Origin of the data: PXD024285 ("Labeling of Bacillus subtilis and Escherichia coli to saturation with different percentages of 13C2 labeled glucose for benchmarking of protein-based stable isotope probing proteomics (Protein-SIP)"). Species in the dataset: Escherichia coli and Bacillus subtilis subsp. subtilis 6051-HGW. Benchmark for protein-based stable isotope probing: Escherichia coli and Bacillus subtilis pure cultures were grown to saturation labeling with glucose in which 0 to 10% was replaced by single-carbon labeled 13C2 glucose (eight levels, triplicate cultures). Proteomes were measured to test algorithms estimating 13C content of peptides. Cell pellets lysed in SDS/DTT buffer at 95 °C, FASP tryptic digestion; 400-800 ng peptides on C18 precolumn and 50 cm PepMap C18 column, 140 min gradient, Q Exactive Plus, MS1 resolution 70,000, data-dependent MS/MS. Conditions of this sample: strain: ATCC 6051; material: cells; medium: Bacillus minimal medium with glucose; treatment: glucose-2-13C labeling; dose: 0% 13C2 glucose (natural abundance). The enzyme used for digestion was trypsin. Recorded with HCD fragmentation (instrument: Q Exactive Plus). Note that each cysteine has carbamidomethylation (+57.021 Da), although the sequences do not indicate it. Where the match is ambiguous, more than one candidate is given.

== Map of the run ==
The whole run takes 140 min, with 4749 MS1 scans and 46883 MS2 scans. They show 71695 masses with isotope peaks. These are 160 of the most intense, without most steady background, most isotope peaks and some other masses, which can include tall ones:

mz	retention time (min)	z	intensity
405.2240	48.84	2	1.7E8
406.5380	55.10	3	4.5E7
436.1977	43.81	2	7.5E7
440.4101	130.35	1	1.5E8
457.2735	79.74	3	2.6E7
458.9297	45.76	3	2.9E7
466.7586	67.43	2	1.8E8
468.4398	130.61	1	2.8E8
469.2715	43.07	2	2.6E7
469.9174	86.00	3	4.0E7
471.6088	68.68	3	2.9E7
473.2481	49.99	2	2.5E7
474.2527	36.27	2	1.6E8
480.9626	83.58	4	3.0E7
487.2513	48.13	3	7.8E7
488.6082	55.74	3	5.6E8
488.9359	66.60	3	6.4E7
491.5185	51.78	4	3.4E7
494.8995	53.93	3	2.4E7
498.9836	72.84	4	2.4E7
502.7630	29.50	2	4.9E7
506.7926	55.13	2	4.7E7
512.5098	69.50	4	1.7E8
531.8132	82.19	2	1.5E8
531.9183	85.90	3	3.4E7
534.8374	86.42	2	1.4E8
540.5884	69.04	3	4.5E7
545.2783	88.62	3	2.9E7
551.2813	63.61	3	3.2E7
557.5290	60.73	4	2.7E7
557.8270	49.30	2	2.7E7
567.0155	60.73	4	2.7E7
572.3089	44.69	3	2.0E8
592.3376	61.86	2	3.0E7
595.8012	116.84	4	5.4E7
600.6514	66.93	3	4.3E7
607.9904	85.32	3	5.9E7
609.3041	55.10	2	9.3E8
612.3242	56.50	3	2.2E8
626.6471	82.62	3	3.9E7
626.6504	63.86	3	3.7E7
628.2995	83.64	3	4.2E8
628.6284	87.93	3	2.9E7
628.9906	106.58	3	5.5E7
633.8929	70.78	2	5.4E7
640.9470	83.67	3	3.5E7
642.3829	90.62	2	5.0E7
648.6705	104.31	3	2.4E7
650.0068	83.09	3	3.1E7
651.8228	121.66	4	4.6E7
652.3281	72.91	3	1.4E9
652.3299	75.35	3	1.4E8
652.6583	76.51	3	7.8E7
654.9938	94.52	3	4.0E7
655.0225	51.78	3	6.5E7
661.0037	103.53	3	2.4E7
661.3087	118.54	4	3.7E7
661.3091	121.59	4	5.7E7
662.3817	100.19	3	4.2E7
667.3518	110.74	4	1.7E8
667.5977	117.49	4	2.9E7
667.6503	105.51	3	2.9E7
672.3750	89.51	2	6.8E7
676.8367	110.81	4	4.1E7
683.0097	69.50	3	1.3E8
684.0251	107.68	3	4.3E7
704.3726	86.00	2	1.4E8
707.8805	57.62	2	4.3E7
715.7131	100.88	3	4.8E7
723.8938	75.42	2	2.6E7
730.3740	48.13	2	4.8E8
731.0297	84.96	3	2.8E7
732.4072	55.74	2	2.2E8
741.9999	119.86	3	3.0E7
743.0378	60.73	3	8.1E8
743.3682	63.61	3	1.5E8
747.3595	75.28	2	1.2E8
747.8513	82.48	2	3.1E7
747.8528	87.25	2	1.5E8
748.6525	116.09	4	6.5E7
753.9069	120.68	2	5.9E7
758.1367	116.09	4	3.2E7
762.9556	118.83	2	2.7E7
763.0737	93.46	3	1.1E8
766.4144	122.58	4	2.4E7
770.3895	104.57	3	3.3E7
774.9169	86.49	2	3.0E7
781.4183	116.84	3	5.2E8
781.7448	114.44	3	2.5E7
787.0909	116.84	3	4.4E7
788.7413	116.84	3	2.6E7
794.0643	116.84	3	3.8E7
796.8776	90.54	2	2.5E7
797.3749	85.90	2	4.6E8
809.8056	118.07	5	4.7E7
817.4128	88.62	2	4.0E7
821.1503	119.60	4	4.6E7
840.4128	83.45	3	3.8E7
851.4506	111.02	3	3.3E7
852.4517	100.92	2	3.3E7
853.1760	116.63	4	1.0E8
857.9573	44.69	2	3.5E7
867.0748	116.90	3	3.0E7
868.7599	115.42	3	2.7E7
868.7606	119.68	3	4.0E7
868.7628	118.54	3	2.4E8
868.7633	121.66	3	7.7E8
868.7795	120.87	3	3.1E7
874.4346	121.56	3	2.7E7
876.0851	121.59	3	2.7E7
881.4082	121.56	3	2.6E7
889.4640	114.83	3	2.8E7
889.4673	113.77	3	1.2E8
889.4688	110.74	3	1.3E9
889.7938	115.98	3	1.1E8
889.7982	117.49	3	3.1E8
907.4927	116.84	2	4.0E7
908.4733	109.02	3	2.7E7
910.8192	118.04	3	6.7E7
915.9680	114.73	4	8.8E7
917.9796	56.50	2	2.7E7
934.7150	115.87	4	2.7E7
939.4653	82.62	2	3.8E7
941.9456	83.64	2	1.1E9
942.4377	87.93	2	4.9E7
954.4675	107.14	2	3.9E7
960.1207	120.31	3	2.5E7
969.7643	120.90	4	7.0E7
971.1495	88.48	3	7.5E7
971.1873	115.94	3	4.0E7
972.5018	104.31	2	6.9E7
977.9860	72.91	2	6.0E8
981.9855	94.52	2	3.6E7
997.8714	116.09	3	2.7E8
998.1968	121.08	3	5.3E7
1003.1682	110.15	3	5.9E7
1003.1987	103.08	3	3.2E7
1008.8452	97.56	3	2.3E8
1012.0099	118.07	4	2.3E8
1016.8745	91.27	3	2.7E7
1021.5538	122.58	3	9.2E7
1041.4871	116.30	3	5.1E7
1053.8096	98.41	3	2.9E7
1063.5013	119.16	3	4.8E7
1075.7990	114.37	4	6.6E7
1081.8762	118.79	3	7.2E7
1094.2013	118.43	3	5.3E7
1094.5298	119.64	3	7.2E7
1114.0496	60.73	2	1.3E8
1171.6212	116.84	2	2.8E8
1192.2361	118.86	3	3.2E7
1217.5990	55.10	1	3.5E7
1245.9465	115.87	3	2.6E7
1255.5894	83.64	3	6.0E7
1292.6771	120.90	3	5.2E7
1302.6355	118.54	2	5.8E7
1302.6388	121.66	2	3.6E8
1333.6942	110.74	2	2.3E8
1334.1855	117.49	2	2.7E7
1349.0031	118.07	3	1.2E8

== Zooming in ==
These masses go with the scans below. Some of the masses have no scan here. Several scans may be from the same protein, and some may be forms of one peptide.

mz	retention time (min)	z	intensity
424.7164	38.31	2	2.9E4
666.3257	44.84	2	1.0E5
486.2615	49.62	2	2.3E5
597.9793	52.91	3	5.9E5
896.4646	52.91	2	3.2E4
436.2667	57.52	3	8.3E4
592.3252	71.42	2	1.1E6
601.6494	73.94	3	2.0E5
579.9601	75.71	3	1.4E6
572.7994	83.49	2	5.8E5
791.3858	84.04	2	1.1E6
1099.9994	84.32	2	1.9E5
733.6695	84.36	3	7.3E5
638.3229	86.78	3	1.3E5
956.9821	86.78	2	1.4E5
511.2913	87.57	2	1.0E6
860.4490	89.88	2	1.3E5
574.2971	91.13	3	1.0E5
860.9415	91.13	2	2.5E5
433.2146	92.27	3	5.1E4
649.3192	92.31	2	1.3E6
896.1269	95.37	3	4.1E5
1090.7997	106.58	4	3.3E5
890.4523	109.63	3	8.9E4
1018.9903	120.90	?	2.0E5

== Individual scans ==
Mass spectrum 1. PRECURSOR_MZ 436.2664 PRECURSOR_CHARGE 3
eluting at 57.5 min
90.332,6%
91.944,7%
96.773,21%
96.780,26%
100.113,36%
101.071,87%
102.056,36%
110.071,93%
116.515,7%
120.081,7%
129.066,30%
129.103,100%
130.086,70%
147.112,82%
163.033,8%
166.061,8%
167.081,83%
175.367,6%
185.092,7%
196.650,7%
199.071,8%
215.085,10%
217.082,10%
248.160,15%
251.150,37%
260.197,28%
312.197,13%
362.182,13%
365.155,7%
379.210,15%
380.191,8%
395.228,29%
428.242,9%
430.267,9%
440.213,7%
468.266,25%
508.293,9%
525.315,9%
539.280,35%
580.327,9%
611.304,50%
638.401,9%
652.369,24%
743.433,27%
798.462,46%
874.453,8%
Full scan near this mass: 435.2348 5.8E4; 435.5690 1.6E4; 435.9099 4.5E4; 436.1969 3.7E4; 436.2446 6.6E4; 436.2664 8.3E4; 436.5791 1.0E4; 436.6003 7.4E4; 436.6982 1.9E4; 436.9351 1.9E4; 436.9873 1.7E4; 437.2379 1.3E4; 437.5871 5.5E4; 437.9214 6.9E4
Fragment annotation:
y1: 147.112
y2: 260.197
y4: 525.315
y5: 638.401
y1-H2O: 129.103
y1-NH3: 130.086
y4-NH3: 508.293
b5-NH3: 539.280
b6-NH3: 652.369
a1: 101.071
parent-H2O 3+: 430.267
int. IQH: 379.210
immonium E: 102.056
immonium H: 110.071
Plausible peptides:
1) QGIKEIIQHIK: 0.80
2) anything else: 0.20

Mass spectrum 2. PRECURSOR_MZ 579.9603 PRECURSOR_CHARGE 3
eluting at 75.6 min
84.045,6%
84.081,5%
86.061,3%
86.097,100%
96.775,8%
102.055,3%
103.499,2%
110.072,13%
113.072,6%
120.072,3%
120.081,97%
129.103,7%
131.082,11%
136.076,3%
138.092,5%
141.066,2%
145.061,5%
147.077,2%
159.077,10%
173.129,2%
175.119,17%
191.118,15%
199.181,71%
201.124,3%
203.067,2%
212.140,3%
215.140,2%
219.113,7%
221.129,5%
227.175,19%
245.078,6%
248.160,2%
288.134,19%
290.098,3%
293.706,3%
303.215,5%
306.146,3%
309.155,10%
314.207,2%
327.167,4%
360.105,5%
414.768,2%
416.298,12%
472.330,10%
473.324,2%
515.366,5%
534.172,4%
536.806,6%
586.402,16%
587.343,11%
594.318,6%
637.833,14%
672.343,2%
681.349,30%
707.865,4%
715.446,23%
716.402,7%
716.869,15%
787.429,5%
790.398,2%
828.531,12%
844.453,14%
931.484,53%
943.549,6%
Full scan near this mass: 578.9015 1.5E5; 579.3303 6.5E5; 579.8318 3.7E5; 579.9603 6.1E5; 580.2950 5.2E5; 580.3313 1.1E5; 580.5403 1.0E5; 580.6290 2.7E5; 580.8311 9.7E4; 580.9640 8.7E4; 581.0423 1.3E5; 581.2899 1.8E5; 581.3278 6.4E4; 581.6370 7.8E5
Fragment annotation:
y1: 175.119
y2: 303.215
y3: 416.298
y4: 515.366
y5: 586.402
y5 2+: 293.706
y6: 715.446
y7: 828.531
y7 2+: 414.768
y8: 943.549
y9 2+: 536.806
y10 2+: 594.318
y11 2+: 637.833
y12 2+: 681.349
y13 2+: 716.869
y14 2+: 790.398
b2: 159.077
b3: 306.146
y12-H2O 2+: 672.343
y13-H2O 2+: 707.865
b2-H2O: 141.066
b3-H2O: 288.134
a2: 131.082
int. FA-CO: 191.118
int. SD: 203.067
int. FA: 219.113
int. DE: 245.078
int. SSD: 290.098
int. DED: 360.105
immonium E-H2O: 84.045
immonium K-NH3: 84.081
immonium L/I: 86.097
immonium E: 102.055
immonium F: 120.081
Plausible peptides:
1) GTFASSDEDIEAVLKR: 0.99
Likely also present: LLSGAEDALLR, 2+, precursor 579.33. Ions: b2 227.175, b3 314.207, y7 787.429, y8 844.453, y9 931.484

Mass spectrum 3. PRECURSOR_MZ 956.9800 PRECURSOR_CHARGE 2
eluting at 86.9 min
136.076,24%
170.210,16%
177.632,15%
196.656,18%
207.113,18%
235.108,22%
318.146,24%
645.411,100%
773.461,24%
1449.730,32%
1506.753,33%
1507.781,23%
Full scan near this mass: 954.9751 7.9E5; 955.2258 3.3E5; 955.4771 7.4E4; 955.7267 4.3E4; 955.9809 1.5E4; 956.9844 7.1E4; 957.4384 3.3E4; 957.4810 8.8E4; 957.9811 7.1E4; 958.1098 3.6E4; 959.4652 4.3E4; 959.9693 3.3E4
Fragment annotation:
y5: 645.411
y6: 773.461
y13: 1449.730
y14: 1506.753
b2: 235.108
b3-H2O: 318.146
a2: 207.113
immonium Y: 136.076
Plausible peptides:
1) YATAGGGGYENVQPLLFR: 0.90

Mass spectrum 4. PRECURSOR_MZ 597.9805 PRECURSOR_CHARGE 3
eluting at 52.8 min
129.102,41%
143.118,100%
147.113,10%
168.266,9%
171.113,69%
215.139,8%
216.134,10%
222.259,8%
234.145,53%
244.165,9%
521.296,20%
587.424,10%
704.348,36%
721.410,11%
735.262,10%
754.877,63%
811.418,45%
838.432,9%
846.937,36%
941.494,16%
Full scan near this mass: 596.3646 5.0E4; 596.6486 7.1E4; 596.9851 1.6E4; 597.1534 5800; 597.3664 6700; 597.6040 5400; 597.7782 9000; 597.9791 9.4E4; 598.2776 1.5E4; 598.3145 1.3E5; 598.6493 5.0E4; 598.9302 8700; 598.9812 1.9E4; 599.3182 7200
Fragment annotation:
y1: 147.113
y2: 234.145
y5: 521.296
y7: 721.410
y9: 941.494
y13 2+: 704.348
y14 2+: 754.877
y15 2+: 811.418
y16 2+: 846.937
b2: 171.113
y1-H2O: 129.102
y2-H2O: 216.134
y16-NH3 2+: 838.432
a2: 143.118
int. LT: 215.139
Plausible peptides:
1) VALTSQNHGYTVSSISK: 0.99

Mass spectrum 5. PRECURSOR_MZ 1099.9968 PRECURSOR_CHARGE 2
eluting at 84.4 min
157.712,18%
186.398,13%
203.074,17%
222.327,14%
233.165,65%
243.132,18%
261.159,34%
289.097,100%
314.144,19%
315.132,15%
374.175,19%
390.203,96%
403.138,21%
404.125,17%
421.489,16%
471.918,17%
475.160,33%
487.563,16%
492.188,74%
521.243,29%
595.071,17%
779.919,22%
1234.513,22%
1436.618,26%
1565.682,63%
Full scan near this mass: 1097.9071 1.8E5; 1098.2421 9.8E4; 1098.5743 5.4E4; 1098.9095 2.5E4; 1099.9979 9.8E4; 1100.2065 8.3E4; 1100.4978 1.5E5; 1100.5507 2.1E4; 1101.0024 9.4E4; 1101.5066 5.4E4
Fragment annotation:
y4: 492.188
y11: 1234.513
y13: 1436.618
y14: 1565.682
b2: 261.159
b3: 390.203
b4: 521.243
y3-H2O: 314.144
y3-NH3: 315.132
y4-NH3: 475.160
a2: 233.165
int. IE: 243.132
int. CQ: 289.097
int. IEM: 374.175
int. CQN: 403.138
Plausible peptides:
1) FIEMIETTEKEGEAVCQNA: 0.90

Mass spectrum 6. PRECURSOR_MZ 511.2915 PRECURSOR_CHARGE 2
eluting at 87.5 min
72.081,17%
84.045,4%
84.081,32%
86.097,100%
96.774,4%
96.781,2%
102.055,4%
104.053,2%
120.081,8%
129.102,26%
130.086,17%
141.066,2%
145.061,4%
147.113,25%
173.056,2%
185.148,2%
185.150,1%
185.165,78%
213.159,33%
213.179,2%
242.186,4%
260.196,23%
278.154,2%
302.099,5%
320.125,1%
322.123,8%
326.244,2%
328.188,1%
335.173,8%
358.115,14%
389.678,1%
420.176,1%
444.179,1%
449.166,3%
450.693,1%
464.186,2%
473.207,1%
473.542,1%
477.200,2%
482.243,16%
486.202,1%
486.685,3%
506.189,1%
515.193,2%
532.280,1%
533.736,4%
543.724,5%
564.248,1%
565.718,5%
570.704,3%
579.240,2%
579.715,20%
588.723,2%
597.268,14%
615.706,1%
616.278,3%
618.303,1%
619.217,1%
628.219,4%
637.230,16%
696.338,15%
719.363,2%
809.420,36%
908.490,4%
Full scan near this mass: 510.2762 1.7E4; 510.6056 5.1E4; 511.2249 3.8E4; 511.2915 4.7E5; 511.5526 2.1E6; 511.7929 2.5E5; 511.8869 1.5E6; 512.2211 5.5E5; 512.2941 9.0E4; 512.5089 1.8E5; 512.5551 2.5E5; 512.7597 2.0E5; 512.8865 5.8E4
Fragment annotation:
y1: 147.113
y2: 278.154
y3: 335.173
y4: 482.243
y5: 597.268
y6: 696.338
y7: 809.420
y8: 908.490
b2: 213.159
b3: 326.244
y1-H2O: 129.102
y1-NH3: 130.086
a2: 185.165
int. DFG: 320.125
int. LVD: 328.188
immonium V: 72.081
immonium K-NH3: 84.081
immonium L/I: 86.097
immonium M: 104.053
immonium F: 120.081
Plausible peptides:
1) IVLVDFGMK: 0.99

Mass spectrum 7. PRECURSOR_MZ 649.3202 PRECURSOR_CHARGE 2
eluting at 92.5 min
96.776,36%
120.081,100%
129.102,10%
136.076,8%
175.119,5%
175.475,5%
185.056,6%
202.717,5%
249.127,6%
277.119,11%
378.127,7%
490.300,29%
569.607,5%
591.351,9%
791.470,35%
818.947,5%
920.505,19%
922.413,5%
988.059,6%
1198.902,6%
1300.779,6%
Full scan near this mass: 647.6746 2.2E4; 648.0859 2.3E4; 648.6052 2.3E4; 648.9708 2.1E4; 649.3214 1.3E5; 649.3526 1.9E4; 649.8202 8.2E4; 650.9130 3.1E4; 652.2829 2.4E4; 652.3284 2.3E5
Fragment annotation:
y4: 490.300
y5: 591.351
y7: 791.470
y8: 920.505
b3: 378.127
y1-H2O: 129.102
int. FE: 277.119
immonium F: 120.081
Plausible peptides:
1) DDFESITPFVK: 0.90

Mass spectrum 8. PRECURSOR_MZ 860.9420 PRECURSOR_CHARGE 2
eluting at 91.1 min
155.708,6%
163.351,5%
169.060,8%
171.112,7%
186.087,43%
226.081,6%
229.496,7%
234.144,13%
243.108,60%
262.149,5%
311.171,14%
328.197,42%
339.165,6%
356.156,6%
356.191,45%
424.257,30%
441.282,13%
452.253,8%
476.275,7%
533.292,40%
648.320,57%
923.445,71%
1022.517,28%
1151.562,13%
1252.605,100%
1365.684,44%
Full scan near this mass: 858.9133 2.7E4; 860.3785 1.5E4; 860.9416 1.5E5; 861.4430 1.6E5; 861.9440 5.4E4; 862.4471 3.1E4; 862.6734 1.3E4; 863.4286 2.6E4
Fragment annotation:
y2: 234.144
y4: 476.275
y5: 533.292
y6: 648.320
y8: 923.445
y9: 1022.517
y10: 1151.562
y11: 1252.605
y12: 1365.684
b2: 186.087
b3: 243.108
b4: 356.191
b2-NH3: 169.060
b3-NH3: 226.081
b4-NH3: 339.165
b5-NH3: 452.253
a4: 328.197
int. GL: 171.112
Plausible peptides:
1) GQGLITEVFQN(+0.98)GELSK: 0.99

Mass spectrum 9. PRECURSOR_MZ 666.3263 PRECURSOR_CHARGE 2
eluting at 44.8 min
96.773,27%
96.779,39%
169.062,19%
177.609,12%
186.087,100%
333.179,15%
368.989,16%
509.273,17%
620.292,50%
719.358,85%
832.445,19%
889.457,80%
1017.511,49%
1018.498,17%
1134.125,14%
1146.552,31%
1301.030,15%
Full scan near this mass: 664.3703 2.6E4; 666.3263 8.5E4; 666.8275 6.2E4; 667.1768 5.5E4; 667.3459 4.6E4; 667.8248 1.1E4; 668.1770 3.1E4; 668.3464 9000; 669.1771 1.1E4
Fragment annotation:
y3: 333.179
y6: 620.292
y7: 719.358
y8: 832.445
y9: 889.457
y11: 1017.511
y11 2+: 509.273
y12: 1146.552
b2: 186.087
b2-NH3: 169.062
Plausible peptides:
1) GQEGAGIVATDGEK: 0.99

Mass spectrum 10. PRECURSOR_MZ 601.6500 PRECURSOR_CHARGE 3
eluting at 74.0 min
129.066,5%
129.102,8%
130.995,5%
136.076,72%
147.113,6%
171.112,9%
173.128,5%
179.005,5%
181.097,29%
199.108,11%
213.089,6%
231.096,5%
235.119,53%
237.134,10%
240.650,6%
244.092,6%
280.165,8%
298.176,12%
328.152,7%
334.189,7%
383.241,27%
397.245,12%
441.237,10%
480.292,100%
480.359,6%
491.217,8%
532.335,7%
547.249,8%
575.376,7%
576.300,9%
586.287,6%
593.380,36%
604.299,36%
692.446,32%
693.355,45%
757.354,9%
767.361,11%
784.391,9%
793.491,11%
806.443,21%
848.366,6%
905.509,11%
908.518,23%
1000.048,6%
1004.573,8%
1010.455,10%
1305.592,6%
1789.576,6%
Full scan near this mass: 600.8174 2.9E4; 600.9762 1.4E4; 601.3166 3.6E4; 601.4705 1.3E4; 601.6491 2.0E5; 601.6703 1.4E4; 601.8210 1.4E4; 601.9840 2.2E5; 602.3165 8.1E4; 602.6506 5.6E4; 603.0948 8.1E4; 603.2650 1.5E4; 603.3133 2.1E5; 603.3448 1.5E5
Fragment annotation:
y1: 147.113
y3: 383.241
y4: 480.292
y4 2+: 240.650
y5: 593.380
y6: 692.446
y7: 793.491
y7 2+: 397.245
y8: 908.518
b4: 491.217
b5: 604.299
b6: 767.361
b8: 1010.455
y1-H2O: 129.102
b5-H2O: 586.287
a5: 576.300
int. PT-CO: 171.112
int. PT-H2O: 181.097
int. PT: 199.108
int. TE-H2O: 213.089
int. TE: 231.096
int. PH: 235.119
int. HV: 237.134
int. QD: 244.092
int. PTE: 328.152
int. PHV: 334.189
int. PTEI: 441.237
immonium Y: 136.076
Plausible peptides:
1) YPTEIYQDTVLPHVK: 0.99

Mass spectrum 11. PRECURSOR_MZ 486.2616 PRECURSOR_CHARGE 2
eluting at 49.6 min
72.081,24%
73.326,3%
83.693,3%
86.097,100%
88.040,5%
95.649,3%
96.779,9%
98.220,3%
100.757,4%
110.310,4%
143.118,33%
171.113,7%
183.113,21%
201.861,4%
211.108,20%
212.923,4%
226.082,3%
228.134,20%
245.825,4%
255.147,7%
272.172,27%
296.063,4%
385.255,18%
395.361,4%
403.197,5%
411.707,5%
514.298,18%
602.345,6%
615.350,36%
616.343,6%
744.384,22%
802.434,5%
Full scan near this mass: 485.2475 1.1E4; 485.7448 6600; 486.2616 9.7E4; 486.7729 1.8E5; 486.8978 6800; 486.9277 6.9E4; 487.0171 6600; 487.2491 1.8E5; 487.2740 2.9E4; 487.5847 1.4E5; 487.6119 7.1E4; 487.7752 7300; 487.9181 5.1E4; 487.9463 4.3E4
Fragment annotation:
y2: 272.172
y3: 385.255
y4: 514.298
y5: 615.350
y6: 744.384
b2: 228.134
y2-NH3: 255.147
b2-NH3: 211.108
immonium L/I: 86.097
Plausible peptides:
1) LNETELPR: 0.99

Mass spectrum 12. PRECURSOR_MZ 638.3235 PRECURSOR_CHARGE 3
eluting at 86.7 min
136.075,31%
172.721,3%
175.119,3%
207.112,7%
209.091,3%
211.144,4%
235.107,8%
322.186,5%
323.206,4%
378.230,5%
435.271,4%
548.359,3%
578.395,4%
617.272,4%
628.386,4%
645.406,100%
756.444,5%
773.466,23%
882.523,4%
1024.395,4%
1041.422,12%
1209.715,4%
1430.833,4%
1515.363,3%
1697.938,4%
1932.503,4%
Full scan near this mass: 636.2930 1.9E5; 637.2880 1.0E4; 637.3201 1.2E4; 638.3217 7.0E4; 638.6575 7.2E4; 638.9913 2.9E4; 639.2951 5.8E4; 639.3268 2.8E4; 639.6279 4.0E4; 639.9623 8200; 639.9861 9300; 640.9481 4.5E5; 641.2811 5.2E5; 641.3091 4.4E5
Same neutral mass as scan 3, in a different charge state and at about the same time. The peaks in common include that scan's b2, y5 and y6.
Fragment annotation:
y1: 175.119
y2: 322.186
y3: 435.271
y4: 548.359
y5: 645.406
y5 2+: 323.206
y6: 773.466
b2: 235.107
b11: 1041.422
y5-NH3: 628.386
y6-NH3: 756.444
b8-H2O: 617.272
b11-NH3: 1024.395
a2: 207.112
int. PL: 211.144
immonium Y: 136.075
Plausible peptides:
1) YATAGGGGYENVQPLLFR: 0.90

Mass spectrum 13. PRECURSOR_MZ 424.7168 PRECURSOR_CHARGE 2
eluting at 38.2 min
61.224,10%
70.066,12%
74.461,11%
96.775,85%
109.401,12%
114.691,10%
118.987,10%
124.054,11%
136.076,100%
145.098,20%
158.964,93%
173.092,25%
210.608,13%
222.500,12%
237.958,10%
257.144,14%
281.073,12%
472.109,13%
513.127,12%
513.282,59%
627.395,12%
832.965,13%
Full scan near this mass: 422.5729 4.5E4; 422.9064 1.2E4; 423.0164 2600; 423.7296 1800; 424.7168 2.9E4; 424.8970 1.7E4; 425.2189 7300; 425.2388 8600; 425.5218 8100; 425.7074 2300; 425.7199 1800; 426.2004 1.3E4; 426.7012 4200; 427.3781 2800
Fragment annotation:
y5: 513.282
y5 2+: 257.144
b2: 173.092
a2: 145.098
immonium P: 70.066
immonium Y: 136.076
Plausible peptides:
1) TAYPSPGR: 0.90

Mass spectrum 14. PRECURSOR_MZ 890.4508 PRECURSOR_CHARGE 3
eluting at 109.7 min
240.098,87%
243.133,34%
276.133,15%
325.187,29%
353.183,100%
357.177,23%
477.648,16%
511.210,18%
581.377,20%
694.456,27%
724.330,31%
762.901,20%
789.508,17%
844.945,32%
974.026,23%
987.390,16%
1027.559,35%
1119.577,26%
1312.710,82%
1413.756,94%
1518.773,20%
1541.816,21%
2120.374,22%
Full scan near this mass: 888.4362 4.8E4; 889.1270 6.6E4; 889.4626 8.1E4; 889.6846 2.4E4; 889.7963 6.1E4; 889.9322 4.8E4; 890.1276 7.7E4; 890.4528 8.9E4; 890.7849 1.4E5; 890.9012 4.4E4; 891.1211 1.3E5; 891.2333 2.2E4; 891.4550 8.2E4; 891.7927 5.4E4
Fragment annotation:
y5: 581.377
y6: 694.456
y12: 1312.710
y13: 1413.756
y14: 1541.816
y15 2+: 844.945
b2: 240.098
b3: 353.183
b6: 724.330
y14-NH3 2+: 762.901
a3: 325.187
int. LE: 243.133
int. FQ: 276.133
int. LEN: 357.177
Plausible peptides:
1) (-17.03)-QQLENQGSIFQTSSDTEVLAHLIK: 0.90

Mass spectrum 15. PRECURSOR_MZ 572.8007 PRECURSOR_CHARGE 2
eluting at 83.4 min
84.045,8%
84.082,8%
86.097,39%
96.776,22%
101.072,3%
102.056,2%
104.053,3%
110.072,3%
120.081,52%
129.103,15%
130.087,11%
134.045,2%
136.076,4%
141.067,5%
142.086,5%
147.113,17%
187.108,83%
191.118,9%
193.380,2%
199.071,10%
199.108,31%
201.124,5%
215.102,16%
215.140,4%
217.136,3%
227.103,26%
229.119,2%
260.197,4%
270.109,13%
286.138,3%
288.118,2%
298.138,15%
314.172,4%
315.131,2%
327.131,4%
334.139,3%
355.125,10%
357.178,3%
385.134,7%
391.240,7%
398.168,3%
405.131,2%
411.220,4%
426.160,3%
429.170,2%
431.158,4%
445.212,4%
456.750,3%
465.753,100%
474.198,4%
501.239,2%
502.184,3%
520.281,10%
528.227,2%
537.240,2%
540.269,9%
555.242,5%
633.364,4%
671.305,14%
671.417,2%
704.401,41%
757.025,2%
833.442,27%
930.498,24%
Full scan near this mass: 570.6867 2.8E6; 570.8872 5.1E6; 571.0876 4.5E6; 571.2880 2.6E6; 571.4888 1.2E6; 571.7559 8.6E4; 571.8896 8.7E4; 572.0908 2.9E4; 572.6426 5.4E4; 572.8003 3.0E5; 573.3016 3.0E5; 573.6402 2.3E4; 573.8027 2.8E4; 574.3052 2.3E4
Fragment annotation:
y1: 147.113
y2: 260.197
y3: 391.240
y4: 520.281
y5: 633.364
y6: 704.401
y7: 833.442
y8: 930.498
y8 2+: 465.753
b2: 215.102
y1-H2O: 129.103
y1-NH3: 130.087
y8-H2O 2+: 456.750
a2: 187.108
int. PE-CO: 199.108
int. PE: 227.103
int. PEA: 298.138
int. EAI: 314.172
int. AIEM: 445.212
int. PEAIE: 540.269
int. PEAIEM: 671.305
immonium E-H2O: 84.045
immonium K-NH3: 84.082
immonium L/I: 86.097
immonium E: 102.056
immonium M: 104.053
Plausible peptides:
1) DVPEAIEMIK: 0.99

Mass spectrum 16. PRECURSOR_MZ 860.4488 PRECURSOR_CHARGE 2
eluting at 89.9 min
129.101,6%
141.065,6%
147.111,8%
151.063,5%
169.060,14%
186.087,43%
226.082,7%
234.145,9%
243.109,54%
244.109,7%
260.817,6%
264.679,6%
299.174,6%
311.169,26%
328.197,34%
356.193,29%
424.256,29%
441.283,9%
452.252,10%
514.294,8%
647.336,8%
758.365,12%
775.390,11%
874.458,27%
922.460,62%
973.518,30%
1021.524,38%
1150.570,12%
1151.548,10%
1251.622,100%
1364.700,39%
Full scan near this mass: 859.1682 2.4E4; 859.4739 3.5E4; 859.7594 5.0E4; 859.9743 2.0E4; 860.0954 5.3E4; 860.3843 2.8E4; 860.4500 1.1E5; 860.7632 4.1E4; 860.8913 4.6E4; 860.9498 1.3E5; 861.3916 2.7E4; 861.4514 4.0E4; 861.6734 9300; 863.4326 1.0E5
Relative to scan 8, the neutral mass is about 0.99 Da lighter. The peaks in common include that scan's b2, b3, b4 and y2. Shifted by that mass: scan 8's y6 to 647.336, y8 to 922.460, y9 to 1021.524, y10 to 1150.570, y11 to 1251.622.
Fragment annotation:
y1: 147.111
y2: 234.145
y6: 647.336
y7: 775.390
y8: 922.460
y9: 1021.524
y10: 1150.570
y11: 1251.622
y12: 1364.700
b2: 186.087
b3: 243.109
b4: 356.193
y1-H2O: 129.101
y7-NH3: 758.365
b2-NH3: 169.060
b3-NH3: 226.082
b5-NH3: 452.252
a4: 328.197
Plausible peptides:
1) GQGLITEVFQNGELSK: 0.99

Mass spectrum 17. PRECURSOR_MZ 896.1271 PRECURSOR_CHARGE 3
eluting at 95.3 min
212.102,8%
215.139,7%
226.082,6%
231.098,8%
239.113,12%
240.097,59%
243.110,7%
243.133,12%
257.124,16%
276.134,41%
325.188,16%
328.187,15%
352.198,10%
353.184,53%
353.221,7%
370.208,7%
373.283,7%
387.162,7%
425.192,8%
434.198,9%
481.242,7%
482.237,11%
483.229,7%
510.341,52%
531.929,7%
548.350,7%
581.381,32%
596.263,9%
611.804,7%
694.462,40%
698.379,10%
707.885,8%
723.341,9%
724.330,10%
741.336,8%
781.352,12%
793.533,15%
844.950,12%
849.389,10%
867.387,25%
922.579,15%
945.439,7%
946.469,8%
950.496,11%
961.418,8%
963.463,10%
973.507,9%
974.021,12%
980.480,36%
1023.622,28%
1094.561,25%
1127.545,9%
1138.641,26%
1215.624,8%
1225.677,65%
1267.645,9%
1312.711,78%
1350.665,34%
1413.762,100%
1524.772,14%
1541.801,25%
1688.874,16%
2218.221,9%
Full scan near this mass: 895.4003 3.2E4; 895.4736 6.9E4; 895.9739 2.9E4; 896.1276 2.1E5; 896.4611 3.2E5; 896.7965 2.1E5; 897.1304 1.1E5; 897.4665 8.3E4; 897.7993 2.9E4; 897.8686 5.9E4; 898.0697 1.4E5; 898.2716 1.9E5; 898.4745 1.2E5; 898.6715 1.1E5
Relative to scan 14, the neutral mass is about 17.03 Da heavier. The peaks in common include scan 14's y5, y6, y12, y13, y14 and y15 2+. Moved by the same mass: that scan's b2 to 257.124, b3 to 370.208.
Fragment annotation:
y3: 373.283
y4: 510.341
y5: 581.381
y6: 694.462
y7: 793.533
y8: 922.579
y9: 1023.622
y10: 1138.641
y11: 1225.677
y12: 1312.711
y13: 1413.762
y14: 1541.801
y15: 1688.874
y15 2+: 844.950
y18 2+: 973.507
y20 2+: 1094.561
y22 2+: 1215.624
b2: 257.124
b3: 370.208
y13-H2O 2+: 698.379
y14-NH3: 1524.772
b2-H2O: 239.113
b2-NH3: 240.097
b3-H2O: 352.198
b3-NH3: 353.184
b4-H2O: 481.242
b5-NH3: 596.263
b6-H2O: 723.341
b6-NH3: 724.330
b7-NH3: 781.352
b8-H2O: 867.387
b9-H2O: 980.480
b10-H2O: 1127.545
int. LE-CO: 215.139
int. TE: 231.098
int. NQ: 243.110
int. LE: 243.133
int. FQ: 276.134
int. NQGS: 387.162
Plausible peptides:
1) QQLENQGSIFQTSSDTEVLAHLIK: 0.99

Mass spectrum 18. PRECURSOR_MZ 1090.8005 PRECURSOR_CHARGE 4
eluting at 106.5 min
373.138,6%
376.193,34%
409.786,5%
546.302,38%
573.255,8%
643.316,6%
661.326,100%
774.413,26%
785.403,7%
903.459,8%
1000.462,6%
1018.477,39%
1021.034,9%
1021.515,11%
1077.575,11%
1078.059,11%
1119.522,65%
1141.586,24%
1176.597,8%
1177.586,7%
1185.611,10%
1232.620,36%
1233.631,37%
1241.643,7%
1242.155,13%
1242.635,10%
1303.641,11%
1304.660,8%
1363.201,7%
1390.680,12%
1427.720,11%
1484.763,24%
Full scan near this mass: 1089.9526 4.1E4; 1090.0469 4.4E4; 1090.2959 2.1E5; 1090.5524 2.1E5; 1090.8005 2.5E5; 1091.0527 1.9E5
Fragment annotation: no assignments
Plausible peptides: unidentified

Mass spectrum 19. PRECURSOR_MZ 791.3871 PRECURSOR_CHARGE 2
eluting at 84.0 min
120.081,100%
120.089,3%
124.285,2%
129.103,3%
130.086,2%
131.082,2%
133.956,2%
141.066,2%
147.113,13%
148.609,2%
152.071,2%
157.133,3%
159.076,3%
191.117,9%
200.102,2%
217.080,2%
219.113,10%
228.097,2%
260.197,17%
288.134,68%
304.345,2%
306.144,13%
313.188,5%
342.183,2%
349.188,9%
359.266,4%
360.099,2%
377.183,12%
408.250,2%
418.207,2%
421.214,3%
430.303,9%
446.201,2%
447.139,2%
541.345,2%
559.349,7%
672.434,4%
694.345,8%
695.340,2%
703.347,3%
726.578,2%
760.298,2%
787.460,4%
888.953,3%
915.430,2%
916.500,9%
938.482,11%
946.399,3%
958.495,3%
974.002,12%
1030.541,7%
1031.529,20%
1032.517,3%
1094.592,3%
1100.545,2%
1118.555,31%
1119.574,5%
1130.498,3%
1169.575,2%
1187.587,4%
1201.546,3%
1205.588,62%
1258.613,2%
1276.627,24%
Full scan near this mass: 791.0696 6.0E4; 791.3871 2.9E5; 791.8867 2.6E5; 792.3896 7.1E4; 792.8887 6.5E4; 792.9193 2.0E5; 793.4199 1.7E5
Against scan 2, this peptide measures about 156.10 Da lighter. Shared peaks include scan 2's b2 and b3. Moved by the same mass: scan 2's y2 to 147.113 (y1 here), y3 to 260.197 (y2 here), y4 to 359.266 (y3 here), y5 to 430.303 (y4 here), y6 to 559.349 (y5 here).
Fragment annotation:
y1: 147.113
y2: 260.197
y3: 359.266
y4: 430.303
y5: 559.349
y6: 672.434
y7: 787.460
y8: 916.500
y9: 1031.529
y10: 1118.555
y11: 1205.588
y12: 1276.627
b2: 159.076
b3: 306.144
b4: 377.183
y1-H2O: 129.103
y1-NH3: 130.086
y10-H2O: 1100.545
y11-H2O: 1187.587
y12-H2O: 1258.613
y13-H2O 2+: 703.347
b2-H2O: 141.066
b3-H2O: 288.134
b5-H2O: 446.201
a2: 131.082
a4: 349.188
int. FA-CO: 191.117
int. FA: 219.113
int. SDED: 447.139
immonium F: 120.081
Plausible peptides:
1) GTFASSDEDIEAVLK: 0.99

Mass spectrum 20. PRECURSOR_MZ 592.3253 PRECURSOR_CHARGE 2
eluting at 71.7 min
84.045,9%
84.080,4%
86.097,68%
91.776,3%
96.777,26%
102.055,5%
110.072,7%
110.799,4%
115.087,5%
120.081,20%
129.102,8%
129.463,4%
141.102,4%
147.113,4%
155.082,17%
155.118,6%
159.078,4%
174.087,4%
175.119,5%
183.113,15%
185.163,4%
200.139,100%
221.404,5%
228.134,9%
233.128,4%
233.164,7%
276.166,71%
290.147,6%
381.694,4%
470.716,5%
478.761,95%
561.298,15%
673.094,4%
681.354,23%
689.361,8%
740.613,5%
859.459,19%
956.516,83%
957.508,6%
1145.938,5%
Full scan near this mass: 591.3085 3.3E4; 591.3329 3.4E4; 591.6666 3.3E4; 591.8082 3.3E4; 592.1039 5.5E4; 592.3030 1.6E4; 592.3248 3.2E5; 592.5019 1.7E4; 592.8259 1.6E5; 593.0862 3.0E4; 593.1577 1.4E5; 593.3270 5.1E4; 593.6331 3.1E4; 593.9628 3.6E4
Fragment annotation:
y1: 175.119
y2: 276.166
y5: 561.298
y6: 689.361
y8: 859.459
y9: 956.516
y9 2+: 478.761
b2: 228.134
a2: 200.139
int. PG: 155.082
immonium Q-NH3: 84.045
immonium L/I: 86.097
Plausible peptides:
1) NIPGLQGIDTR: 0.99

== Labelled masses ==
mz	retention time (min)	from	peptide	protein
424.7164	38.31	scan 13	TAYPSPGR	pyrAA
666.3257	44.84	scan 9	GQEGAGIVATDGEK	purF
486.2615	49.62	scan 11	LNETELPR	pyrAA
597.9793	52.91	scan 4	VALTSQNHGYTVSSISK	pyrAA
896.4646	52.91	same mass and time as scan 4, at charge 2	VALTSQNHGYTVSSISK	pyrAA
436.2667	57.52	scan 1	QGIKEIIQHIK (uncertain)	yusU, if the peptide is right
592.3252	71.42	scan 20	NIPGLQGIDTR	pyrAA
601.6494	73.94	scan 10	YPTEIYQDTVLPHVK	purF
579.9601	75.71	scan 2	GTFASSDEDIEAVLKR	pyrAA
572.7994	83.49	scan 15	DVPEAIEMIK	pyrAA
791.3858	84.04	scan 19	GTFASSDEDIEAVLK	pyrAA
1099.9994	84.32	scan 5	FIEMIETTEKEGEAVCQNA	pyrAA
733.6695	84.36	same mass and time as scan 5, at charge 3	FIEMIETTEKEGEAVCQNA	pyrAA
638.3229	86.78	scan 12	YATAGGGGYENVQPLLFR	purF
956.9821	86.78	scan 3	YATAGGGGYENVQPLLFR	purF
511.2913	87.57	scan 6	IVLVDFGMK	pyrAA
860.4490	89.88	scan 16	GQGLITEVFQNGELSK	purF
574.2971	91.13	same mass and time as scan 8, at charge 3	GQGLITEVFQN(+0.98)GELSK	purF
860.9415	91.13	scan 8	GQGLITEVFQN(+0.98)GELSK	purF
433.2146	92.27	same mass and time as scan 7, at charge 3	DDFESITPFVK	pyrAA
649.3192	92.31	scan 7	DDFESITPFVK	pyrAA
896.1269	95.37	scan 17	QQLENQGSIFQTSSDTEVLAHLIK	purF
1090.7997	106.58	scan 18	no label	-
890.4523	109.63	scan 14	(-17.03)-QQLENQGSIFQTSSDTEVLAHLIK	purF
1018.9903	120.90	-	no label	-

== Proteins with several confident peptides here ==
- Scans 2, 4, 5, 6, 7, 11, 13, 15, 19 and 20: 10 peptides of Carbamoyl phosphate synthase pyrimidine-specific small chain (pyrAA, P25993). These scans cover residues 66-76, 104-114, 128-151, 161-168, 172-180, 225-234, 282-298 and 346-364 of its 364 residues.
- Scans 3, 8, 9, 10, 12, 14, 16 and 17: 5 peptides of Amidophosphoribosyltransferase (purF, P00497). These scans cover residues 38-51, 57-72, 84-101, 124-147 and 456-470 of its 476 residues.